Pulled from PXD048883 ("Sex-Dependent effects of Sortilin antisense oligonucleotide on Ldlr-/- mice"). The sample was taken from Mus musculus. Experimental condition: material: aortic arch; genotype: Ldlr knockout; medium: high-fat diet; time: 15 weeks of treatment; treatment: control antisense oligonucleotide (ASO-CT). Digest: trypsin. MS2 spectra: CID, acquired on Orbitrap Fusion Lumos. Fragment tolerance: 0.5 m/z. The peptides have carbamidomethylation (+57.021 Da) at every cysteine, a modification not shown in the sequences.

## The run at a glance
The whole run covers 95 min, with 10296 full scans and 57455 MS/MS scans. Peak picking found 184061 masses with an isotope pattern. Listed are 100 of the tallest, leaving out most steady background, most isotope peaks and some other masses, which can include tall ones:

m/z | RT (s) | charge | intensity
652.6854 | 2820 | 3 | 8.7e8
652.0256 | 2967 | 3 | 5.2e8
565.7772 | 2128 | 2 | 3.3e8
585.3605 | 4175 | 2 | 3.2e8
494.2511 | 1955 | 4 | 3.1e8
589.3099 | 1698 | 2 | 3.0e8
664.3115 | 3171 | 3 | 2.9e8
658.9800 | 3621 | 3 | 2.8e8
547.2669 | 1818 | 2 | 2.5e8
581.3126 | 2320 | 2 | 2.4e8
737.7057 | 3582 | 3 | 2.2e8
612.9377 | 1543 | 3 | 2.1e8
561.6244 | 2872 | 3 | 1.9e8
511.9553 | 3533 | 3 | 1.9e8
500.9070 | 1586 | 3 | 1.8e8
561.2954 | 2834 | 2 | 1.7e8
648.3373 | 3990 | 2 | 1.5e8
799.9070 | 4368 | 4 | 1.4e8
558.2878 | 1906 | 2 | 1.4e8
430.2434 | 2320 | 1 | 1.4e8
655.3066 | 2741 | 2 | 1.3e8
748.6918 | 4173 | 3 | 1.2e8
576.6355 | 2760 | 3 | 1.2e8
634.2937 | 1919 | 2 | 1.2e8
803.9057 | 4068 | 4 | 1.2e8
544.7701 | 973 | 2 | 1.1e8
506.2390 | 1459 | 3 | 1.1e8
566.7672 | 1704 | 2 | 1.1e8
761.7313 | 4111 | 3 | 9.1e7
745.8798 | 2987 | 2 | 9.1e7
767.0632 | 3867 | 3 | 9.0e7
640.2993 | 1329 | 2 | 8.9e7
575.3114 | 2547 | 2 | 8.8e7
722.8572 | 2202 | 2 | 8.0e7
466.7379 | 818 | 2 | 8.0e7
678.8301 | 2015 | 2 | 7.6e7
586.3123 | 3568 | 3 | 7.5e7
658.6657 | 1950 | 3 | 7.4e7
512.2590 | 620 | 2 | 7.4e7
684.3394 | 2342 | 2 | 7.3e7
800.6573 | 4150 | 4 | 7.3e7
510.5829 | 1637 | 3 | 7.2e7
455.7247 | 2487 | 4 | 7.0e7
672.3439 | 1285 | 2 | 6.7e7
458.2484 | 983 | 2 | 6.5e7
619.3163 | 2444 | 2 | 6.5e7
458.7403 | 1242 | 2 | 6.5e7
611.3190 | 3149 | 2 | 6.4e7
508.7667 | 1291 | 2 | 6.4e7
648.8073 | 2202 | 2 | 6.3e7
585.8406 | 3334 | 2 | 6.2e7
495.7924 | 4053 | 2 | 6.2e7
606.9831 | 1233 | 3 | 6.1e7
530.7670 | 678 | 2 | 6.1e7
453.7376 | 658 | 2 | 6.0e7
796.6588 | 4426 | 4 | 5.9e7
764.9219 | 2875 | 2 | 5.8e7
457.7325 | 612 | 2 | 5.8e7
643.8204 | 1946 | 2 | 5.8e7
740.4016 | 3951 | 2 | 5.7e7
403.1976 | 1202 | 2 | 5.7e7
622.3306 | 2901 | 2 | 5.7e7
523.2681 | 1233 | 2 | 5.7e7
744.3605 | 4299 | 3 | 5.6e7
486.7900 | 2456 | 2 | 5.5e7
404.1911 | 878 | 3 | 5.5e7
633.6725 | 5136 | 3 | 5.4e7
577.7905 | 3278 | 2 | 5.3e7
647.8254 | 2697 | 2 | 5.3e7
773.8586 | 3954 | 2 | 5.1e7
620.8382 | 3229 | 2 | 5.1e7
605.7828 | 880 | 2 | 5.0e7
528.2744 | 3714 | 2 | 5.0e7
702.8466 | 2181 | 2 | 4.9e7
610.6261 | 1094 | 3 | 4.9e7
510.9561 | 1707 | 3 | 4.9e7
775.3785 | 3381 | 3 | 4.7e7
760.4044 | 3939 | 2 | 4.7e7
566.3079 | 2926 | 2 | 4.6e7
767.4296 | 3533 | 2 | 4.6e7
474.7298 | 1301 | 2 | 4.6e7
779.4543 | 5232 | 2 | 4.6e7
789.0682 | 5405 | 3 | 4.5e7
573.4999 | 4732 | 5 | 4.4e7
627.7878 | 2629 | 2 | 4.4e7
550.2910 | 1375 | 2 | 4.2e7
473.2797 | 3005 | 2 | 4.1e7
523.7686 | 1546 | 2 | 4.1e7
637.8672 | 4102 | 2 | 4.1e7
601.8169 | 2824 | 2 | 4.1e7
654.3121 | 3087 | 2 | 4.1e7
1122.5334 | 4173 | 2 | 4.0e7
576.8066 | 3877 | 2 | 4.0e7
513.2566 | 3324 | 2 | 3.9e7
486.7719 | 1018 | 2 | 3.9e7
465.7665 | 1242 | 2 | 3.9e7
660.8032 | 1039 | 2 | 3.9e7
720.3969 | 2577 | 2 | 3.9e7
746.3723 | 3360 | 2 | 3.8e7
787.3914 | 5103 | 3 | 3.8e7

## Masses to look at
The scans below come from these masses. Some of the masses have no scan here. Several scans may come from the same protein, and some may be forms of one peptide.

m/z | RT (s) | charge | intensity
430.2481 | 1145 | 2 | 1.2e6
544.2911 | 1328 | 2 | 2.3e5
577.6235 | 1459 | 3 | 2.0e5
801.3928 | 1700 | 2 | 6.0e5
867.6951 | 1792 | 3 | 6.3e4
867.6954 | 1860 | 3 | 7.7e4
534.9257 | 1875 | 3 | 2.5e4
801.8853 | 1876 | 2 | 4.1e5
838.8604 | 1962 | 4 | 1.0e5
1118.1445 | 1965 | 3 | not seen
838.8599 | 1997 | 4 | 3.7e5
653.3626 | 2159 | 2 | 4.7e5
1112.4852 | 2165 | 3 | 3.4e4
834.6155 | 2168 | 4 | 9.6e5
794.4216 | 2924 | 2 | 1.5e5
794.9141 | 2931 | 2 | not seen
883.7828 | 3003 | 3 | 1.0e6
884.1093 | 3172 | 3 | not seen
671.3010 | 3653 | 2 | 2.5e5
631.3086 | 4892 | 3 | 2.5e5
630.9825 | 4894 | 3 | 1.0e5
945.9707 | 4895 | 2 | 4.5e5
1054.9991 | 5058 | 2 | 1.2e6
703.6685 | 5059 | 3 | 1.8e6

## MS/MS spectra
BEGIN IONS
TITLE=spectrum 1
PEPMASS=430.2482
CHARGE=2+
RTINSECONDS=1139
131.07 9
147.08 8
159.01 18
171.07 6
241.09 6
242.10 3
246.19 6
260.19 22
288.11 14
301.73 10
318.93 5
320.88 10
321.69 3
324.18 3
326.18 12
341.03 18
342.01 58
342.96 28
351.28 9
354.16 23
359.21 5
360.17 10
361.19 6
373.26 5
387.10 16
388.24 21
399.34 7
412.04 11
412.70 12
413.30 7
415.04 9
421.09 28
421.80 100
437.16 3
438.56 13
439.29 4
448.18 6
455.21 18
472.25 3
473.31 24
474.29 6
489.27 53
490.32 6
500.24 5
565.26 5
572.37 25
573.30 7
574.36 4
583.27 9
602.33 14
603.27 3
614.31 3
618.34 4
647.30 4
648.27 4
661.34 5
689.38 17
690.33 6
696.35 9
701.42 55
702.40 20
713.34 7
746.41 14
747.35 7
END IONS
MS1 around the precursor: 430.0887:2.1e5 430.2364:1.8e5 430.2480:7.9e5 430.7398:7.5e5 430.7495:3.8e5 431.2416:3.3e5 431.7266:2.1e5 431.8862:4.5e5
Peaks accounted for: y1 147.08, y2 246.19, y3 360.17, y4 473.31, y5 572.37, y6 701.42, y6++ 351.28, b2 159.01, b3 288.11, b4 387.10, b5 500.24, b6 614.31, b7 713.34, b7-NH3 696.35, a2 131.07, a3 260.19, a4 359.21, a5 472.25, precursor-H2O++ 421.09, y4 13C 474.29, y5 13C 573.30, y6 13C 702.40
Possible peptides:
  SAEVLNVK	confident
Source protein: Myosin light chain kinase, smooth muscle (Mylk, Q6PDN3)

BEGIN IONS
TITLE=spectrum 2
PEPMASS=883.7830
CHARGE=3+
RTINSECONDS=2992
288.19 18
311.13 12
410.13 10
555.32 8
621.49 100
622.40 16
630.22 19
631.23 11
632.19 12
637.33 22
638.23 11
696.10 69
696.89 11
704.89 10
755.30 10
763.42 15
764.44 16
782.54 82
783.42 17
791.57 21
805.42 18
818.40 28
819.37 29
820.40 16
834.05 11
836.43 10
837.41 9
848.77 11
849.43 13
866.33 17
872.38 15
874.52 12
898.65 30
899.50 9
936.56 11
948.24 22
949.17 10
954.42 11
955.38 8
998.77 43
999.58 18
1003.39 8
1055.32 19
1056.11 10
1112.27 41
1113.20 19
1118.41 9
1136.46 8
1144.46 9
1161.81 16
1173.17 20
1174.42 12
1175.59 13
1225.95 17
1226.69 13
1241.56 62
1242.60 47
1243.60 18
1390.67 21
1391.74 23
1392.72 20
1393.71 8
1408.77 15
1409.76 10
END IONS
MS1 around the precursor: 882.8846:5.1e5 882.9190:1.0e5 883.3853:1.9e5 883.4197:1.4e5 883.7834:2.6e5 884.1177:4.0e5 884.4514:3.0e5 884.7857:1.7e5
Peaks accounted for: y2 288.19, y7 818.40, y11 1144.46, y12 1241.56, y12++ 621.49, y15++ 791.57, y16++ 848.77, y17++ 898.65, y18++ 948.24, y19++ 998.77, y20++ 1055.32, y21++ 1112.27, y22++ 1161.81, y23++ 1225.95, b7 755.30, b13 1408.77, b13++ 704.89, b17++ 866.33, y15-H2O++ 782.54, b3-NH3 311.13, b6-NH3 637.33, b8-H2O 836.43, b9-NH3 936.56, b13-H2O++ 696.10, b4-NH3 or y7++ 410.13, b6-NH3 13C 638.23, y12 13C 1242.60, b13 13C 1409.76
Possible peptides:
  QAQVNLTVVDKPDPPAGTPCASDIR	confident
Source protein: Myosin light chain kinase, smooth muscle (Mylk, Q6PDN3)

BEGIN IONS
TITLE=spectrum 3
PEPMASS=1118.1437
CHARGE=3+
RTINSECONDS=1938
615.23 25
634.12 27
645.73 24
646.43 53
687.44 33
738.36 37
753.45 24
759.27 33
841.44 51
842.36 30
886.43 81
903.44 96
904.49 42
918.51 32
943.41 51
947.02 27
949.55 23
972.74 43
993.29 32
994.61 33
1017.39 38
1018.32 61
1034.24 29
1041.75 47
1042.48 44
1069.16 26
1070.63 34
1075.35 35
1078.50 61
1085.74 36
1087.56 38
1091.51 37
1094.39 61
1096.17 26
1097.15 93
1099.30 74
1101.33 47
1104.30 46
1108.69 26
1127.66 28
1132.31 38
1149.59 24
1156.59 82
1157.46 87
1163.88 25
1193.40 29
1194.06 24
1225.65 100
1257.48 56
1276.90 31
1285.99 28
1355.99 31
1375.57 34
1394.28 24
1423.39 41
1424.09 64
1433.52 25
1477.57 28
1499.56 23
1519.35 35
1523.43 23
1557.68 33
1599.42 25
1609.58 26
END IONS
Peaks accounted for: y6 646.43, y9 903.44, y10 1018.32, y16++ 886.43, y21++ 1156.59, y26++ 1423.39, y26+++ 949.55, b8 841.44, b22++ 1225.65, b27++ 1433.52, b8 13C 842.36, y9 13C 904.49
Possible peptides:
  TAM[Oxidation]STPHVAEPAENEHDEQDEN[Deamidated]GAEASAELR	likely
  TAM[Oxidation]STPHVAEPAENEHDEQ[Deamidated]DENGAEASAELR	unlikely
Source protein: Moesin (Msn, P26041)

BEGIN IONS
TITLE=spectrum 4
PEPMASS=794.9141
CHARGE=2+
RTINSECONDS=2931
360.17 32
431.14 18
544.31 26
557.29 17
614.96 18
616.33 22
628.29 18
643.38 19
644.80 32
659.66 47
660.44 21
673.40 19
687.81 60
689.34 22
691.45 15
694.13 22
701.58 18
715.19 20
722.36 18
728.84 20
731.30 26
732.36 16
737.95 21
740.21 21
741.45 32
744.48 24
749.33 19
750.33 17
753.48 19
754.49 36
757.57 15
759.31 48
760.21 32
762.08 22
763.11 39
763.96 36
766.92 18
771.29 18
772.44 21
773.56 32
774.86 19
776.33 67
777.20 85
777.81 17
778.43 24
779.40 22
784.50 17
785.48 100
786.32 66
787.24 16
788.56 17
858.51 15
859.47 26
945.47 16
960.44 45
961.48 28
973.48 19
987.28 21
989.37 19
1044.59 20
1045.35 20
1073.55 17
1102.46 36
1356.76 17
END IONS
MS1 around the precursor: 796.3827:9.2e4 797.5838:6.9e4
Peaks accounted for: y3 360.17, y4 431.14, y5 544.31, y6 673.40, y7 744.48, y8 859.47, y9 960.44, y10 1073.55, y14++ 759.31, y9 13C 961.48
Possible peptides:
  ALTTQ[Deamidated]LTDAELAQGR	probable
  ALTTQLTDAELAQGR isolated at M+1	unlikely
Source protein: NAD-dependent malic enzyme, mitochondrial (Me2, Q99KE1)

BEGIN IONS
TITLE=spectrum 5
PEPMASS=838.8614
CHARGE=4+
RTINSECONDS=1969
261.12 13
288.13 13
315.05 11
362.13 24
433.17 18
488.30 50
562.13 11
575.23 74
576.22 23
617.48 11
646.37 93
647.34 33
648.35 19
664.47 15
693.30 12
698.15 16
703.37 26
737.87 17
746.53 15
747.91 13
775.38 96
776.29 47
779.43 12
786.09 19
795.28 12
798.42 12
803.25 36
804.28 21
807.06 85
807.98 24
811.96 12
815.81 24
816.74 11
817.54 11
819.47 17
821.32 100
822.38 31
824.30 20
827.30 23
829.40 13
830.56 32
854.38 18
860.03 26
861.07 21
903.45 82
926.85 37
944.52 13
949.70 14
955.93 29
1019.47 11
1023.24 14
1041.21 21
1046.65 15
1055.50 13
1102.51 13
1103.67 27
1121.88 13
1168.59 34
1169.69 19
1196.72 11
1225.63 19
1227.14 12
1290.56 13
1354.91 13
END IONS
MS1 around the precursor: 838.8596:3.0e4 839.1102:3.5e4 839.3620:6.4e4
Peaks accounted for: y4 488.30, y5 575.23, y6 646.37, y7 775.38, y9 903.45, b16++ 860.03, b20++ 1103.67, b22++ 1225.63, b26+++ 926.85, y8-NH3 829.40, y2 or y5++ 288.13, y5 13C 576.22, y6 13C 647.34, y7 13C 776.29
Possible peptides:
  TAM[Oxidation]STPHVAEPAENEHDEQDEN[Deamidated]GAEASAELR	unlikely
  TAM[Oxidation]STPHVAEPAEN[Deamidated]EHDEQDENGAEASAELR	unlikely
  TAM[Oxidation]STPHVAEPAENEHDEQ[Deamidated]DENGAEASAELR	unlikely
Source protein: Moesin (Msn, P26041), if the peptide is right

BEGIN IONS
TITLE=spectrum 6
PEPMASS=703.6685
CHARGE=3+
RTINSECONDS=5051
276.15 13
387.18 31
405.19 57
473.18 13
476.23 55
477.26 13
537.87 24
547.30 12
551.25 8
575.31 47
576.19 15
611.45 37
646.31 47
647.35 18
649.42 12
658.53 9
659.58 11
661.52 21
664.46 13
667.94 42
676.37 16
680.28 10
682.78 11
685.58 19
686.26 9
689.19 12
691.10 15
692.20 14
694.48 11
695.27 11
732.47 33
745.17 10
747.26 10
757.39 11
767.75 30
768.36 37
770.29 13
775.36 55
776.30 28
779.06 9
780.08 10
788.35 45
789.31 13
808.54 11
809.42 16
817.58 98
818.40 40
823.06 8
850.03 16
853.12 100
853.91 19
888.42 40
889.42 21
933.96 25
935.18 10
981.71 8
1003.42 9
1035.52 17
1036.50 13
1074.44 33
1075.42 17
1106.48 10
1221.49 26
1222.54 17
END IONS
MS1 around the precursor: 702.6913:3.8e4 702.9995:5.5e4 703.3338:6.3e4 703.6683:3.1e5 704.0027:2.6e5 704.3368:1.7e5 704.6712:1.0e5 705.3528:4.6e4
Peaks accounted for: y2 276.15, y3 405.19, y4 476.23, y5 575.31, y6 646.31, y7 775.36, y8 888.42, y9 1035.52, y10 1106.48, y12++ 661.52, y17++ 933.96, b6 689.19, b7 788.35, b9 1003.42, b10 1074.44, b10++ 537.87, b11 1221.49, b11++ 611.45, b12++ 667.94, b13++ 732.47, b14++ 767.75, b15++ 817.58, b16++ 853.12, y3-H2O 387.18, y7-H2O 757.39, b7-H2O 770.29, b15-H2O++ 808.54, y4 13C 477.26, y5 13C 576.19, y6 13C 647.35, y7 13C 776.30, b7 13C 789.31, y8 13C 889.42, y9 13C 1036.50, b10 13C 1075.42, b11 13C 1222.54
Possible peptides:
  LESEDDVSQAFLEAVAEEK	confident
Source protein: Myosin light chain kinase, smooth muscle (Mylk, Q6PDN3)

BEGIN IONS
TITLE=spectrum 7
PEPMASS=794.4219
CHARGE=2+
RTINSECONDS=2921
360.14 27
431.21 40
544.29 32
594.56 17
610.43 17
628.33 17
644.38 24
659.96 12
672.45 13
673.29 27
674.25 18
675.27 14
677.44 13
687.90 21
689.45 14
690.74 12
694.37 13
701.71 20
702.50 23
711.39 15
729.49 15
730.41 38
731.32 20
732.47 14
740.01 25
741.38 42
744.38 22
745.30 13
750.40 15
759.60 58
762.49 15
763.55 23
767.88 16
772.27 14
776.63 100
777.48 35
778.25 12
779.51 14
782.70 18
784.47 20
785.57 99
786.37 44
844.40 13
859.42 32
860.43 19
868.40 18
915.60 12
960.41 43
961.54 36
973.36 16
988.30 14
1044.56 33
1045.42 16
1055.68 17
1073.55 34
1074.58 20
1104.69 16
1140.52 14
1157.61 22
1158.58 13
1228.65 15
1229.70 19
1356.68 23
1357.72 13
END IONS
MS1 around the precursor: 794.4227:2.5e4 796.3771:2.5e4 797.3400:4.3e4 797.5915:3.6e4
Compared with scan 4, this peptide measures about 0.98 Da lighter. The peaks in common include scan 4's y3, y4, y5, y6, y7, y8, y9 and y10.
Peaks accounted for: y3 360.14, y4 431.21, y5 544.29, y6 673.29, y7 744.38, y8 859.42, y9 960.41, y10 1073.55, y13++ 702.50, b6 628.33, b7 729.49, b8 844.40, b9 915.60, b10 1044.56, b11 1157.61, b12 1228.65, b13 1356.68, b6-H2O 610.43, b7-H2O 711.39, b11-NH3 1140.52, precursor-H2O++ 785.57, y7 13C 745.30, y8 13C 860.43, b10 13C 1045.42, y10 13C 1074.58, b11 13C 1158.58, b13 13C 1357.72
Possible peptides:
  ALTTQLTDAELAQGR	confident
Source protein: NAD-dependent malic enzyme, mitochondrial (Me2, Q99KE1)

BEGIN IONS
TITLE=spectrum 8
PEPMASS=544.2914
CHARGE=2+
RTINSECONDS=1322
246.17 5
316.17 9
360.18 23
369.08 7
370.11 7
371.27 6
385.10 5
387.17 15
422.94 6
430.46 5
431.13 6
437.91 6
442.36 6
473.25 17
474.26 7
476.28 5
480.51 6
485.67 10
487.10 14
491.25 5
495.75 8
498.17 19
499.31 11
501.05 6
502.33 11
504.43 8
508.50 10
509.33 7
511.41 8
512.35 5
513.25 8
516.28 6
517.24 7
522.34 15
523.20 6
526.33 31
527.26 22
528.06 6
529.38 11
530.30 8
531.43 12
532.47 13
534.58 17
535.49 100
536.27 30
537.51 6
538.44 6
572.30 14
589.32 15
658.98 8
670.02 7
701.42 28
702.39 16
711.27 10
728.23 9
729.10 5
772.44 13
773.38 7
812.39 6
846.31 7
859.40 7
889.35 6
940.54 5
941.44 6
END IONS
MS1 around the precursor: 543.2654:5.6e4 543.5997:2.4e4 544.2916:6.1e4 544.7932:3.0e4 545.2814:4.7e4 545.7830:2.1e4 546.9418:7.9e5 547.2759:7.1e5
Relative to scan 1, the neutral mass is about 228.09 Da heavier. Shared peaks include that scan's y2, y3, y4, y5 and y6. Shifted by that mass: that scan's b2 to 387.17 (b5 here), b3 to 516.28 (b6 here), b5 to 728.23 (b8 here), b7 to 941.44 (b10 here).
Peaks accounted for: y2 246.17, y3 360.18, y4 473.25, y5 572.30, y6 701.42, y7 772.44, y8 859.40, b4 316.17, b5 387.17, b6 516.28, b8 728.23, b10 941.44, b5-H2O 369.08, b5-NH3 370.11, b6-H2O 498.17, b8-NH3 711.27, precursor-H2O++ 535.49, y4 13C 474.26, y6 13C 702.39, b8 13C 729.10, y7 13C 773.38
Possible peptides:
  GGNSAEVLNVK	confident
Source protein: Myosin light chain kinase, smooth muscle (Mylk, Q6PDN3)

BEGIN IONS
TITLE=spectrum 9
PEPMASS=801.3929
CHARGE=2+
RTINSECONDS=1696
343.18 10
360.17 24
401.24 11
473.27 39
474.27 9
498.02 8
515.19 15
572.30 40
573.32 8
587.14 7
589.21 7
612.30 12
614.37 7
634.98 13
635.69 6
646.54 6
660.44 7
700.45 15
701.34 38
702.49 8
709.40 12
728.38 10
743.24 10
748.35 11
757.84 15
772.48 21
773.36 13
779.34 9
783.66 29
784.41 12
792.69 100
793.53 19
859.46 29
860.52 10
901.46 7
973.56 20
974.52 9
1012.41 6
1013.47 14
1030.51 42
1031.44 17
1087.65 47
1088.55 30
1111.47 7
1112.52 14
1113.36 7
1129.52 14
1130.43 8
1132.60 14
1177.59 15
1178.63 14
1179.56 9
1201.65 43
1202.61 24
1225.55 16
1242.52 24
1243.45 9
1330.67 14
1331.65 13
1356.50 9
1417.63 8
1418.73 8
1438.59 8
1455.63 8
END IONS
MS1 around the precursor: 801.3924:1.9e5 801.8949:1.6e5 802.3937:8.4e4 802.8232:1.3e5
Relative to scan 8, this peptide measures about 514.20 Da heavier. Recurring here: scan 8's y3, y4, y6, y7 and y8. Shifted by that mass: scan 8's b5 to 901.46 (b10 here), b8 to 1242.52 (b13 here), b10 to 1455.63 (b15 here).
Peaks accounted for: y3 360.17, y4 473.27, y6 701.34, y7 772.48, y8 859.46, y9 973.56, y10 1030.51, y11 1087.65, y12 1201.65, y13 1330.67, y14 1417.63, y14++ 709.40, y15++ 757.84, b4 401.24, b5 515.19, b8 743.24, b10 901.46, b12 1129.52, b13 1242.52, b14 1356.50, b15 1455.63, y3-NH3 343.18, y10-NH3 1013.47, b7-NH3 612.30, b11-H2O 1012.41, b12-H2O 1111.47, b12-NH3 1112.52, b13-NH3 1225.55, b15-NH3 1438.59, y5 or b6 572.30, precursor-H2O++ 792.69, y4 13C 474.27, y6 13C 702.49, y7 13C 773.36, y8 13C 860.52, y9 13C 974.52, y10 13C 1031.44, y11 13C 1088.55, b12-NH3 13C 1113.36, b12 13C 1130.43, y12 13C 1202.61, b13 13C 1243.45, y13 13C 1331.65, y14 13C 1418.73
Possible peptides:
  SPSENGGNSAEVLNVK	confident
Source protein: Myosin light chain kinase, smooth muscle (Mylk, Q6PDN3)

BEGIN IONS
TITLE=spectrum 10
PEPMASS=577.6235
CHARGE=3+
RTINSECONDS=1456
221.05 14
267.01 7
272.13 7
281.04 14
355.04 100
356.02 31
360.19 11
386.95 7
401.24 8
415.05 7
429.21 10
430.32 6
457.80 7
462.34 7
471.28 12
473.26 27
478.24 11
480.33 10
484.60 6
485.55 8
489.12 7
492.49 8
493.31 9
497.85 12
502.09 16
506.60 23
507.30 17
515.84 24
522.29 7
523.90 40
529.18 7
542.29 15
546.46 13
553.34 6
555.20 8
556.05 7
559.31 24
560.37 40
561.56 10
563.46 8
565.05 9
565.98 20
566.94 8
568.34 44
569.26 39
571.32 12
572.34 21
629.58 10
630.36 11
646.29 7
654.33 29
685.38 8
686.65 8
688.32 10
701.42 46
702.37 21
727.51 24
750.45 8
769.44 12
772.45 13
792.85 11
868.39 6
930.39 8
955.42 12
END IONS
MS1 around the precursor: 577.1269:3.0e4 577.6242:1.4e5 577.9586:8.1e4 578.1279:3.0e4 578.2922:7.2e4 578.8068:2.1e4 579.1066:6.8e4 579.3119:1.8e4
Relative to scan 9, the neutral mass is about 129.08 Da heavier. Recurring here: scan 9's y3, y4, y6 and y7.
Peaks accounted for: y3 360.19, y4 473.26, y5 572.34, y6 701.42, y7 772.45, y7++ 386.95, b5 529.18, b10++ 480.33, b10-H2O++ 471.28, b11++ or y10++ 515.84, b16++ or y16-H2O++ 792.85, y6 13C 702.37
Possible peptides:
  KSPSEN[Deamidated]GGNSAEVLNVK	probable
  KSPSENGGN[Deamidated]SAEVLNVK	unlikely
Source protein: Myosin light chain kinase, smooth muscle (Mylk, Q6PDN3)

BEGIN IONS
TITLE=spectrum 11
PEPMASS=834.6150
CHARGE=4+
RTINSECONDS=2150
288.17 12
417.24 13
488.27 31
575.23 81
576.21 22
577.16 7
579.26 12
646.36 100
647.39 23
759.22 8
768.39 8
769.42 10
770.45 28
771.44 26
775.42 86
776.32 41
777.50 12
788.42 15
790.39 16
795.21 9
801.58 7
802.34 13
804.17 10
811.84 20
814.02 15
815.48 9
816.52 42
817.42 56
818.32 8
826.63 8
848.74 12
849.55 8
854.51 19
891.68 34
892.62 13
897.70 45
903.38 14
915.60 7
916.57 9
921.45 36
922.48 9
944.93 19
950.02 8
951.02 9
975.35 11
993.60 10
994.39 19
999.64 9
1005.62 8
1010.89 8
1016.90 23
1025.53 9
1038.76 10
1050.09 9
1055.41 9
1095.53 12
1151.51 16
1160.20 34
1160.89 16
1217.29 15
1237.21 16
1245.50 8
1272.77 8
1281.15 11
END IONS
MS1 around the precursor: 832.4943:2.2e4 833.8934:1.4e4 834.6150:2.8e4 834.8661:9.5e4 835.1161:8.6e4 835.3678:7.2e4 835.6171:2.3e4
Peaks accounted for: y2 288.17, y3 417.24, y4 488.27, y5 575.23, y6 646.36, y7 775.42, y9 903.38, y15++ 817.42, y25+++ 916.57, y29+++ 1055.41, b10 1025.53, b20++ 1095.53, b21++ 1160.20, b22++ 1217.29, b22+++ 811.84, b23++ 1245.50, b24++ 1281.15, b24+++ 854.51, b25+++ 897.70, b26+++ 921.45, b29+++ 1016.90, y5 13C 576.21, y6 13C 647.39, y7 13C 776.32
Possible peptides:
  TAMSTPHVAEPAENEHDEQDENGAEASAELR	confident
Source protein: Moesin (Msn, P26041)

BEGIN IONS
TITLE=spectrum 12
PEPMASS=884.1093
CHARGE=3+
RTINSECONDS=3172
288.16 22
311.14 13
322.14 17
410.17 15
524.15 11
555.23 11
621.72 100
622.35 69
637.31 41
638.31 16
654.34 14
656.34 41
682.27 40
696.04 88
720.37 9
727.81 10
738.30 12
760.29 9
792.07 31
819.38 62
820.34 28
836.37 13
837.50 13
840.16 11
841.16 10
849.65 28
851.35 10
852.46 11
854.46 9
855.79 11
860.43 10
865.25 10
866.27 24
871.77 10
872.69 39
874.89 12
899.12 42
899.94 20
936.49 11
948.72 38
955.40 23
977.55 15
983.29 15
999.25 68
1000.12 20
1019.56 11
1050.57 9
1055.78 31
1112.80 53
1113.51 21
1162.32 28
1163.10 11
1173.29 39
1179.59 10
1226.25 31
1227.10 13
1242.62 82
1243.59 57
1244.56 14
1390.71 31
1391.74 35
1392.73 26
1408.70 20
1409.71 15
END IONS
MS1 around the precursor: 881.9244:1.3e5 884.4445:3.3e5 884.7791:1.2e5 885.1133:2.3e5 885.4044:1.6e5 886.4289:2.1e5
Peaks accounted for: -
Possible peptides: not identified

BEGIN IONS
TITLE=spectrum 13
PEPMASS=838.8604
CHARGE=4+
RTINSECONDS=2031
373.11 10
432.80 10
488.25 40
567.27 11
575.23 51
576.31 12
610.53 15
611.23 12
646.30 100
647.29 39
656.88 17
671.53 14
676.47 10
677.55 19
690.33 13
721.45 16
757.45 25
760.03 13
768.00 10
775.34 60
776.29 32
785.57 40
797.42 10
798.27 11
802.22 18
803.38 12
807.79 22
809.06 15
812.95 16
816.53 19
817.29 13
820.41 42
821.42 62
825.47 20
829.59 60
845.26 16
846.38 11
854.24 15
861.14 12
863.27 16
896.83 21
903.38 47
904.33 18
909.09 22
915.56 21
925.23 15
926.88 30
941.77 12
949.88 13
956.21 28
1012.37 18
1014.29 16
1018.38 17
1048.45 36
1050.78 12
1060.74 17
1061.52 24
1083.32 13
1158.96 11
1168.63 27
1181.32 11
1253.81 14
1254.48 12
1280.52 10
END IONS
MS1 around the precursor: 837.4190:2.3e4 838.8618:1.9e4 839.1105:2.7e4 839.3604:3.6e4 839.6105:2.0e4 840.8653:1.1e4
Relative to scan 11, the neutral mass is about 16.98 Da heavier. Shared peaks include scan 11's y4, y5, y6, y7 and y9. Shifted by that mass, divided by the ion's charge: scan 11's b23++ to 1254.48, b26+++ to 926.88.
Peaks accounted for: y4 488.25, y5 575.23, y6 646.30, y7 775.34, y8 846.38, y9 903.38, y10 1018.38, b23++ 1254.48, b26+++ 926.88, b21-H2O++ 1158.96, b24-H2O++ 1280.52, y5 13C 576.31, y6 13C 647.29, y7 13C 776.29, y9 13C 904.33
Possible peptides:
  TAM[Oxidation]STPHVAEPAENEHDEQDEN[Deamidated]GAEASAELR	possible
  TAMSTPHVAEP[Oxidation]AENEHDEQ[Deamidated]DENGAEASAELR	unlikely
  TAM[Oxidation]STPHVAEPAEN[Deamidated]EHDEQDENGAEASAELR	unlikely
  TAM[Oxidation]STPHVAEPAENEHDEQ[Deamidated]DENGAEASAELR	unlikely
Source protein: Moesin (Msn, P26041)

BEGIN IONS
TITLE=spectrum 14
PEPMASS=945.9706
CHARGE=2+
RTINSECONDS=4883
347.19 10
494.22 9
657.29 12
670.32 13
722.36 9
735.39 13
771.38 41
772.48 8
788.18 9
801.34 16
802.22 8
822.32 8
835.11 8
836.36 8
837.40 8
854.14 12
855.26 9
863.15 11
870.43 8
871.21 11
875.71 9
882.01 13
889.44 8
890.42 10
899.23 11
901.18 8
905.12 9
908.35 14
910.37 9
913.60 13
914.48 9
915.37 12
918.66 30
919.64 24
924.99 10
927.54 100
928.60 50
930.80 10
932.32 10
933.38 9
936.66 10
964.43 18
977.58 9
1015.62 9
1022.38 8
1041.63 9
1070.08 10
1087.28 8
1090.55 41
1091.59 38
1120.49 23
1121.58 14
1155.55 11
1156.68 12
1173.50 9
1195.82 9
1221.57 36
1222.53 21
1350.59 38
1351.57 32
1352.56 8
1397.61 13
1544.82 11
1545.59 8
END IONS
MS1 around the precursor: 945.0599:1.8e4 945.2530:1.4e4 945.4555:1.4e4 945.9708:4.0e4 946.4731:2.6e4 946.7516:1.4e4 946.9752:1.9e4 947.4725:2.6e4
Peaks accounted for: y3 347.19, y4 494.22, y5 657.29, y6 771.38, y7 870.43, y8 927.54, y9 1090.55, y10 1221.57, y11 1350.59, y14++ 854.14, y15++ 889.44, b6 670.32, b7 801.34, b8 964.43, b10 1120.49, b12 1397.61, b13 1544.82, y6 13C 772.48, b7 13C 802.22, y8 13C 928.60, b10 13C 1121.58, y10 13C 1222.53, y11 13C 1351.57
Possible peptides:
  IAQDLEMYGVNYFSIK	confident
Source protein: Moesin (Msn, P26041)

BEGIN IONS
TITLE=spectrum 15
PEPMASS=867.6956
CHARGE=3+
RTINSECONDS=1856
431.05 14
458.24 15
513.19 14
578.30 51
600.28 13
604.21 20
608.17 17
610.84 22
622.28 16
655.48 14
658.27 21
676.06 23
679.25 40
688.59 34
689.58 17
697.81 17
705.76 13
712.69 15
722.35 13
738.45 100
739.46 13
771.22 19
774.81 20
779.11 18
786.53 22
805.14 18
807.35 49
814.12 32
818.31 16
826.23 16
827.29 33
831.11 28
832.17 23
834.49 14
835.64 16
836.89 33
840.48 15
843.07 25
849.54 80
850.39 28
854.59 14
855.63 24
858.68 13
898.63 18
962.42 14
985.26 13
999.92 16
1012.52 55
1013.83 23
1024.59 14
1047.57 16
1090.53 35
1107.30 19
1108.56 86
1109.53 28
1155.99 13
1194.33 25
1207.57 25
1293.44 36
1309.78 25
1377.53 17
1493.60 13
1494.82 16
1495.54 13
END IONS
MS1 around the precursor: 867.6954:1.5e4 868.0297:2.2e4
Peaks accounted for: y5 578.30, y6 679.25, y7 807.35, y10 1108.56, y11 1207.57, y11++ 604.21, b5 458.24, b7 658.27, b8 818.31, b11 1194.33, b12 1293.44, b13++ 697.81, b14 1493.60, b15++ 805.14, b19++ 1012.52, b13-H2O++ 688.59, b14-H2O++ 738.45, y10 13C 1109.53
Possible peptides:
  NSAGQAECSCQ[Deamidated]VTVDDAQTSENTK	likely
  N[Deamidated]SAGQAECSCQVTVDDAQTSENTK	unlikely
Source protein: Myosin light chain kinase, smooth muscle (Mylk, Q6PDN3)

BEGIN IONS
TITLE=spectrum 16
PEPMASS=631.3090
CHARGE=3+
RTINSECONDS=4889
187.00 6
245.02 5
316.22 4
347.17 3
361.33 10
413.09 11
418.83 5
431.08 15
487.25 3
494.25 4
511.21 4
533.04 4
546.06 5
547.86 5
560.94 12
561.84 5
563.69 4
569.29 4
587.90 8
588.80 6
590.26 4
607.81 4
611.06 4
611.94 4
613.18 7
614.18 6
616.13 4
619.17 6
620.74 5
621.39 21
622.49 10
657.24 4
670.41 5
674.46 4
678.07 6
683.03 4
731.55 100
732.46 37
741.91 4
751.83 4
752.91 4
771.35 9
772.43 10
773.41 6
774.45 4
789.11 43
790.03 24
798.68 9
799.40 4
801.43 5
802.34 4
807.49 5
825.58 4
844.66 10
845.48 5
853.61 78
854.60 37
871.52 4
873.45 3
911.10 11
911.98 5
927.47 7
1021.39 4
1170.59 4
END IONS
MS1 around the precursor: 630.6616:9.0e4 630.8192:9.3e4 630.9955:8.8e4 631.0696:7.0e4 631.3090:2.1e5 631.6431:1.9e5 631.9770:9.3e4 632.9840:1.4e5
Relative to scan 14, the neutral mass is about 0.98 Da heavier. Recurring here: scan 14's b6, b7, y3, y4 and y5.
Peaks accounted for: y3 347.17, y4 494.25, y5 657.24, y6 772.43, y7 871.52, b6 670.41, b7 801.43, b9 1021.39, b9++ 511.21, b10++ 560.94, b15++ 873.45
Possible peptides:
  IAQDLEMYGVN[Deamidated]YFSIK	probable
Source protein: Moesin (Msn, P26041)

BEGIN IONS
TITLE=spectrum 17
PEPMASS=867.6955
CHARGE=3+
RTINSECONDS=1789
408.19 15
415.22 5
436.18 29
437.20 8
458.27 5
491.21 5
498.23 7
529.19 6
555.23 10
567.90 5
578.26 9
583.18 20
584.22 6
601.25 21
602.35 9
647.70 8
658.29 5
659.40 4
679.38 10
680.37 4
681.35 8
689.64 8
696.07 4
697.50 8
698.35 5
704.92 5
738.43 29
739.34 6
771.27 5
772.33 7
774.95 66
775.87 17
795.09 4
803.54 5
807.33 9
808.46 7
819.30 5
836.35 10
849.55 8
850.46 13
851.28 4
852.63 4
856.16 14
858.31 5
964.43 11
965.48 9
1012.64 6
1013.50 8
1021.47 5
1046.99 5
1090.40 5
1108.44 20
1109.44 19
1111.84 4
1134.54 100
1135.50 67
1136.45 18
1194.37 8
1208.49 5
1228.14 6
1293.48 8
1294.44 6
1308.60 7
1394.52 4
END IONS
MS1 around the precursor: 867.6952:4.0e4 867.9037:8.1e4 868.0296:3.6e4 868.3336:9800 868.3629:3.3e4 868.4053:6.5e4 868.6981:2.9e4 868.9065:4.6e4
Peaks accounted for: y4 491.21, y5 578.26, y6 679.38, y7 807.33, y10 1108.44, y10++ 555.23, y12 1308.60, b5 458.27, b6 529.19, b7 658.29, b11 1194.37, b12 1293.48, b13 1394.52, b23++ 1228.14, y10-H2O 1090.40, b14-H2O++ 738.43, b20-H2O++ 1046.99, y6 13C 680.37, b12 13C 1294.44
Possible peptides:
  NSAGQAECSCQ[Deamidated]VTVDDAQTSENTK	possible
  N[Deamidated]SAGQAECSCQVTVDDAQTSENTK	unlikely
  NSAGQ[Deamidated]AECSCQVTVDDAQTSENTK	unlikely
Source protein: Myosin light chain kinase, smooth muscle (Mylk, Q6PDN3), if the peptide is right

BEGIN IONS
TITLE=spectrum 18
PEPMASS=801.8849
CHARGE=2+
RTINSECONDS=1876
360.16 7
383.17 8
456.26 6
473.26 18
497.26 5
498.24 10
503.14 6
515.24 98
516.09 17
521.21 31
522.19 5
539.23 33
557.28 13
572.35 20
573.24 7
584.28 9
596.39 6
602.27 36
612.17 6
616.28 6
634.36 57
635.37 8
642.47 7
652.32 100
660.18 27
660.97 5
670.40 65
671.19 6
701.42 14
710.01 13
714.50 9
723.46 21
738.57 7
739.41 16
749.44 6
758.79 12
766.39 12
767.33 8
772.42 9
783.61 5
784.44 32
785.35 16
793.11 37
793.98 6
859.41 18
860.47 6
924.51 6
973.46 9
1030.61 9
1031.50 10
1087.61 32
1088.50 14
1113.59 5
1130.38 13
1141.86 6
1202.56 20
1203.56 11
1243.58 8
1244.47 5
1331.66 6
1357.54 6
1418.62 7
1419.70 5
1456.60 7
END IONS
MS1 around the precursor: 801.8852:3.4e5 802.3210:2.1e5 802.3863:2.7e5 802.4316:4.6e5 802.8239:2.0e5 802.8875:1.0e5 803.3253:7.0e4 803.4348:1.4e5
Compared with scan 9, the neutral mass is about 0.98 Da heavier. Recurring here: that scan's y3, y4, y6, y7, y8, y9, y10 and y11.
Peaks accounted for: y3 360.16, y4 473.26, y5 572.35, y6 701.42, y7 772.42, y8 859.41, y9 973.46, y10 1030.61, y11 1087.61, y12 1202.56, y13 1331.66, y14 1418.62, y14++ 710.01, y15++ 758.79, b11 1031.50, b12 1130.38, b13 1243.58, b14 1357.54, b15 1456.60, y4-NH3 456.26, y15-H2O++ 749.44, b4-H2O 383.17, b5-H2O 498.24, b7-H2O 612.17, y12++ or a7 602.27, precursor-H2O++ 793.11, y8 13C 860.47, y11 13C 1088.50, y12 13C 1203.56, b13 13C 1244.47, y14 13C 1419.70
Possible peptides:
  SPSEN[Deamidated]GGNSAEVLNVK	confident
Source protein: Myosin light chain kinase, smooth muscle (Mylk, Q6PDN3)

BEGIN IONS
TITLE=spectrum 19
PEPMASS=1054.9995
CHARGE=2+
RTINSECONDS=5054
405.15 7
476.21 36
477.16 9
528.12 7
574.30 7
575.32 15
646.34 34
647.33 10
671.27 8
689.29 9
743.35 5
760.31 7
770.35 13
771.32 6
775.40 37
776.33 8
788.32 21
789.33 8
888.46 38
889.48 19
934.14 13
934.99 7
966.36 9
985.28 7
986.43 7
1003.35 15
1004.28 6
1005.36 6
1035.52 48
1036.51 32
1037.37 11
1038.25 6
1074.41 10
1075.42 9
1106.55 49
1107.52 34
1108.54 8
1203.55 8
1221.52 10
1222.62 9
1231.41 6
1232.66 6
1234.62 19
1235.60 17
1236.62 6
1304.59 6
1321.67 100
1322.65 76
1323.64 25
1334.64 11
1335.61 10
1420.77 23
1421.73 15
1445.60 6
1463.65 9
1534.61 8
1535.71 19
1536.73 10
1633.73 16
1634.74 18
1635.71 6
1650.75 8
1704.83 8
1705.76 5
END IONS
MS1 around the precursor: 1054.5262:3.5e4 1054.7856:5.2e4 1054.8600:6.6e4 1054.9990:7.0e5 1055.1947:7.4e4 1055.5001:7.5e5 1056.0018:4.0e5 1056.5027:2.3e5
The same neutral mass as scan 6, at another charge and at about the same time. The peaks in common include scan 6's y4, y5, y6, y7, y8, y9, y10 and y17++.
Peaks accounted for: y3 405.15, y4 476.21, y5 575.32, y6 646.34, y7 775.40, y8 888.46, y9 1035.52, y10 1106.55, y11 1234.62, y12 1321.67, y13 1420.77, y14 1535.71, y15 1650.75, y17++ 934.14, b5 574.30, b6 689.29, b7 788.32, b9 1003.35, b10 1074.41, b11 1221.52, b12 1334.64, b13 1463.65, b14 1534.61, b15 1633.73, b16 1704.83, y12-NH3 1304.59, b6-H2O 671.27, b7-H2O 770.35, b9-H2O 985.28, b11-H2O 1203.55, b13-H2O 1445.60, a7 760.31, y4 13C 477.16, y6 13C 647.33, y7 13C 776.33, b7 13C 789.33, y8 13C 889.48, b9 13C 1004.28, y9 13C 1036.51, b10 13C 1075.42, y10 13C 1107.52, b11 13C 1222.62, y11 13C 1235.60, y12 13C 1322.65, b12 13C 1335.61, y13 13C 1421.73, y14 13C 1536.73, b15 13C 1634.74, b16 13C 1705.76
Possible peptides:
  LESEDDVSQAFLEAVAEEK	confident
Source protein: Myosin light chain kinase, smooth muscle (Mylk, Q6PDN3)

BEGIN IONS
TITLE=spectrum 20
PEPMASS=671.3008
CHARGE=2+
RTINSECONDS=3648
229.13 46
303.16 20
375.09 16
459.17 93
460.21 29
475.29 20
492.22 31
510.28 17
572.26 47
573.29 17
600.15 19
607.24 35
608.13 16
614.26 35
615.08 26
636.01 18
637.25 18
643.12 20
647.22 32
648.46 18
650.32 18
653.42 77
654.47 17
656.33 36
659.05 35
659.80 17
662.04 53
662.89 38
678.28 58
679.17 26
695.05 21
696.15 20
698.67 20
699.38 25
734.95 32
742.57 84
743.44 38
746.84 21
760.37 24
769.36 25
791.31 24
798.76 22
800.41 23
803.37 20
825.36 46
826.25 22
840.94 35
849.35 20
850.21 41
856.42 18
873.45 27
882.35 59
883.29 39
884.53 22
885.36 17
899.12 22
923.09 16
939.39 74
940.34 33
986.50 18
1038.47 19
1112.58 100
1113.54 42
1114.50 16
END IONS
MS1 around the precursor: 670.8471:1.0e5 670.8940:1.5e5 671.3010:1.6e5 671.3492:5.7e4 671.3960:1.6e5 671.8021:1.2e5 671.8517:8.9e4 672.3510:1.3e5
Peaks accounted for: y4 492.22, y5 607.24, y6 678.28, y7 825.36, y8 940.34, y11++ 636.01, b8 850.21, b6-NH3 647.22, precursor-H2O++ 662.04, y5 13C 608.13, y6 13C 679.17, y7 13C 826.25
Possible peptides:
  ACGLN[Deamidated]FADLM[Oxidation]GR	likely
Source protein: Synaptic vesicle membrane protein VAT-1 homolog (Vat1, Q62465), if the peptide is right

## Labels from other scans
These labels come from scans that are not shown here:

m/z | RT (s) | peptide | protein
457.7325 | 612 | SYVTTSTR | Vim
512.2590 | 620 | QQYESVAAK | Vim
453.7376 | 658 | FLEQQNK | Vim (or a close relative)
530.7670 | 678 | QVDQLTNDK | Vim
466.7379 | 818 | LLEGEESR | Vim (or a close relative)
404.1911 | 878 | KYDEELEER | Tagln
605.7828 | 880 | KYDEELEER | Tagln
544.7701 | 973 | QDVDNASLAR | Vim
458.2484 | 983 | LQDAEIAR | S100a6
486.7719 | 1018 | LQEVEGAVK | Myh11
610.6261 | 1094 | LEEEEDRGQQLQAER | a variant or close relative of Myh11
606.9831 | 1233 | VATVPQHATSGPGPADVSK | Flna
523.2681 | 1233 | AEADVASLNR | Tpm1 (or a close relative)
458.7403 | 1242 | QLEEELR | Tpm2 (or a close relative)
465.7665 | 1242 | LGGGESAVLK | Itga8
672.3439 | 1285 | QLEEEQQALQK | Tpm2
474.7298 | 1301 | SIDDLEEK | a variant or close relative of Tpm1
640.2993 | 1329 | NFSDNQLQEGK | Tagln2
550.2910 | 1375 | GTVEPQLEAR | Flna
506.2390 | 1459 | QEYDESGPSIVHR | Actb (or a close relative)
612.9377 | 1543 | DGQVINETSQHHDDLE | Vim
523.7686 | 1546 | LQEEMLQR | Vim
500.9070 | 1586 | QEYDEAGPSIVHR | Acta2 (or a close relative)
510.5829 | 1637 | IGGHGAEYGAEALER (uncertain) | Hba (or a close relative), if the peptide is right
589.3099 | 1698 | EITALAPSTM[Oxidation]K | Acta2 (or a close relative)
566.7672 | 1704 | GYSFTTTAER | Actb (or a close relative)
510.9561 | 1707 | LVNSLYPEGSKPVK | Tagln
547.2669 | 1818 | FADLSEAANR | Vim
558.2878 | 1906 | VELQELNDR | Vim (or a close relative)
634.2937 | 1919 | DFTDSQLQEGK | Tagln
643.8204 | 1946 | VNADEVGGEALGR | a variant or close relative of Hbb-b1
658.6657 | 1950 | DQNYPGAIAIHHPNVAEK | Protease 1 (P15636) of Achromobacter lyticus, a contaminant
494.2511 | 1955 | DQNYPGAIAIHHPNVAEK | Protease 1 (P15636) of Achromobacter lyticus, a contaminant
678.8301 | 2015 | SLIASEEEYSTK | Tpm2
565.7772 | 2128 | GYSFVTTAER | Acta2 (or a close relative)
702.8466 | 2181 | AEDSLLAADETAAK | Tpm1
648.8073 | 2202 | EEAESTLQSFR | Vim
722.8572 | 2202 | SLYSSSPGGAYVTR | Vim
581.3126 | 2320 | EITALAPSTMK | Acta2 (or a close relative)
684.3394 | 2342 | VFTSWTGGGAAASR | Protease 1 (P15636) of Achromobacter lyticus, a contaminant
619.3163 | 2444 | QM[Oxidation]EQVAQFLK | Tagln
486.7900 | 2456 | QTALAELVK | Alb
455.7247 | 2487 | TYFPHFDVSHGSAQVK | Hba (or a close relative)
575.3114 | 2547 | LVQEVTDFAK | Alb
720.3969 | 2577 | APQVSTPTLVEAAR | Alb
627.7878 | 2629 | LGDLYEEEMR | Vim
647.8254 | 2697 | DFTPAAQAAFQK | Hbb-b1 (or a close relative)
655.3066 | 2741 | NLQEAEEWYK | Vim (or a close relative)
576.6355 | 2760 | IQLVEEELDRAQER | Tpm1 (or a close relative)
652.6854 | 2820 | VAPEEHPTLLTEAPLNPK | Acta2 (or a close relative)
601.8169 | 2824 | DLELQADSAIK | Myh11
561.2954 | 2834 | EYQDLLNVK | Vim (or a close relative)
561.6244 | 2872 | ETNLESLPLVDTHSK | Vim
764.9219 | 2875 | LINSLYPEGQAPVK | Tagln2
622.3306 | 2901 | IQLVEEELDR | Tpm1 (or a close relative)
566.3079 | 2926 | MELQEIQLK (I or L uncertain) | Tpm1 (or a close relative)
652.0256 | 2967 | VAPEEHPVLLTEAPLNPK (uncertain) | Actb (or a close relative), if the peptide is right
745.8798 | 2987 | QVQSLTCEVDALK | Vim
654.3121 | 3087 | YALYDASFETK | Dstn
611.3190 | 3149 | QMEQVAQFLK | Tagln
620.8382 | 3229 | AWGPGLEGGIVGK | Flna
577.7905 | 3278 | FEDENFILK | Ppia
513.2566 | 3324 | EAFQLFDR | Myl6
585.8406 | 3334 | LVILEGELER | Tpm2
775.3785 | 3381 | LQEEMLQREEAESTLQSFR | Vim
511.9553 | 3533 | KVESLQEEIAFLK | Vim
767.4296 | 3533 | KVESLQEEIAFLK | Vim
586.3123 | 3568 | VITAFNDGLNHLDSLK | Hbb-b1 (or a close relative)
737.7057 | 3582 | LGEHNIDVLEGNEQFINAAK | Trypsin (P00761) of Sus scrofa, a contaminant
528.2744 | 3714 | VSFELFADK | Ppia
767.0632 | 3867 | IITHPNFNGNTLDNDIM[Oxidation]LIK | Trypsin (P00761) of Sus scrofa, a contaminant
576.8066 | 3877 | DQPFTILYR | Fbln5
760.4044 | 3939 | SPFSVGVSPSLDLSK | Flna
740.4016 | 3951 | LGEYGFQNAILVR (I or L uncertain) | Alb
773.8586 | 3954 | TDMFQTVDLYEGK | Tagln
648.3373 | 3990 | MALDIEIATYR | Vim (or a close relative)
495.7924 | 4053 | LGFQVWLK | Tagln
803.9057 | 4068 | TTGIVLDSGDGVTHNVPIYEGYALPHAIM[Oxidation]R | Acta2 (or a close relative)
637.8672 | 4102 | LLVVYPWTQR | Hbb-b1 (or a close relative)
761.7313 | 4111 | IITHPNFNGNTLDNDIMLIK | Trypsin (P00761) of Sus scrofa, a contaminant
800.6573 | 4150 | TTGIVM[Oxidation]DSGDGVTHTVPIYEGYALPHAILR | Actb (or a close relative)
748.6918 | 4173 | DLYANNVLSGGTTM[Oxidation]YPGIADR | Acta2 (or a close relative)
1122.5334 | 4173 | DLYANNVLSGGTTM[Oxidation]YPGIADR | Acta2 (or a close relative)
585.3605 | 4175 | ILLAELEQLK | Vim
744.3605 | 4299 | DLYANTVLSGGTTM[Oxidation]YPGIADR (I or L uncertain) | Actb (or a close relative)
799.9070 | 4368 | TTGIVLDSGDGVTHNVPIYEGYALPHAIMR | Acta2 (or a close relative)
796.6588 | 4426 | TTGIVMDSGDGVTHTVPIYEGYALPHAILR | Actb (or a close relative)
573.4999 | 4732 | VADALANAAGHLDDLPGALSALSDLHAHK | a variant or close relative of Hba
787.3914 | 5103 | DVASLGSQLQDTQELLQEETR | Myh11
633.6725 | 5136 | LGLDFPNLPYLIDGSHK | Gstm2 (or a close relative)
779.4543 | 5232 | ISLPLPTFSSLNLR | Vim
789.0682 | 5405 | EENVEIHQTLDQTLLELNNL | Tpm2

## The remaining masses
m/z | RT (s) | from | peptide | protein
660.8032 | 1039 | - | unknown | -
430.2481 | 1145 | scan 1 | SAEVLNVK | Mylk
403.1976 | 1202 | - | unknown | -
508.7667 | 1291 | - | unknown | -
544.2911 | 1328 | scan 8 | GGNSAEVLNVK | Mylk
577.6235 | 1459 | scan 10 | KSPSEN[Deamidated]GGNSAEVLNVK (site uncertain) | Mylk
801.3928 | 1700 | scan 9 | SPSENGGNSAEVLNVK | Mylk
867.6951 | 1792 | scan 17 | NSAGQAECSCQ[Deamidated]VTVDDAQTSENTK (uncertain) | Mylk, if the peptide is right
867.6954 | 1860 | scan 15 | NSAGQAECSCQ[Deamidated]VTVDDAQTSENTK (site uncertain) | Mylk
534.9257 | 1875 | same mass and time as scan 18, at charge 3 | SPSEN[Deamidated]GGNSAEVLNVK | Mylk
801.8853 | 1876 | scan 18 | SPSEN[Deamidated]GGNSAEVLNVK | Mylk
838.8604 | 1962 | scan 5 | TAM[Oxidation]STPHVAEPAENEHDEQDEN[Deamidated]GAEASAELR (only a guess) | Msn, if the peptide is right
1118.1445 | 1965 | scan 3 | TAM[Oxidation]STPHVAEPAENEHDEQDEN[Deamidated]GAEASAELR (site uncertain) | Msn
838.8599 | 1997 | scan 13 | TAM[Oxidation]STPHVAEPAENEHDEQDEN[Deamidated]GAEASAELR (site uncertain) | Msn
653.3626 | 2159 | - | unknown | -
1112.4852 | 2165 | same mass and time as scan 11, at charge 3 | TAMSTPHVAEPAENEHDEQDENGAEASAELR | Msn
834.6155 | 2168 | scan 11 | TAMSTPHVAEPAENEHDEQDENGAEASAELR | Msn
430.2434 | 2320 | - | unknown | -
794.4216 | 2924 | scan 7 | ALTTQLTDAELAQGR | Me2
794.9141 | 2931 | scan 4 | ALTTQ[Deamidated]LTDAELAQGR | Me2
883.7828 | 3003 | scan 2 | QAQVNLTVVDKPDPPAGTPCASDIR | Mylk
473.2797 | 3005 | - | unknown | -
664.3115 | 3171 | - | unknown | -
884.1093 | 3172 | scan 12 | unknown | -
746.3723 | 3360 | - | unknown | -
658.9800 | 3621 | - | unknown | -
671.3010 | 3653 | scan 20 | ACGLN[Deamidated]FADLM[Oxidation]GR (uncertain) | Vat1, if the peptide is right
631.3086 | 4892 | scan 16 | IAQDLEMYGVN[Deamidated]YFSIK | Msn
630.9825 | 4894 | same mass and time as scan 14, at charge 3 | IAQDLEMYGVNYFSIK | Msn
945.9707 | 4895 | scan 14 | IAQDLEMYGVNYFSIK | Msn
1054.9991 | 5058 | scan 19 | LESEDDVSQAFLEAVAEEK | Mylk
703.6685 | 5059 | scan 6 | LESEDDVSQAFLEAVAEEK | Mylk

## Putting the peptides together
- Scans 1, 2, 6, 8, 9, 10, 15, 18 and 19: 7 peptides of Myosin light chain kinase, smooth muscle (Mylk, Q6PDN3). These scans cover residues 977-993, 1196-1219, 1342-1366 and 1808-1826 of its 1941 residues. Scan 17 may belong here too.
- Scans 3, 11, 13, 14 and 16: 2 peptides of Moesin (Msn, P26041). These scans cover residues 194-209 and 465-495 of its 577 residues. Scan 5 may belong here too.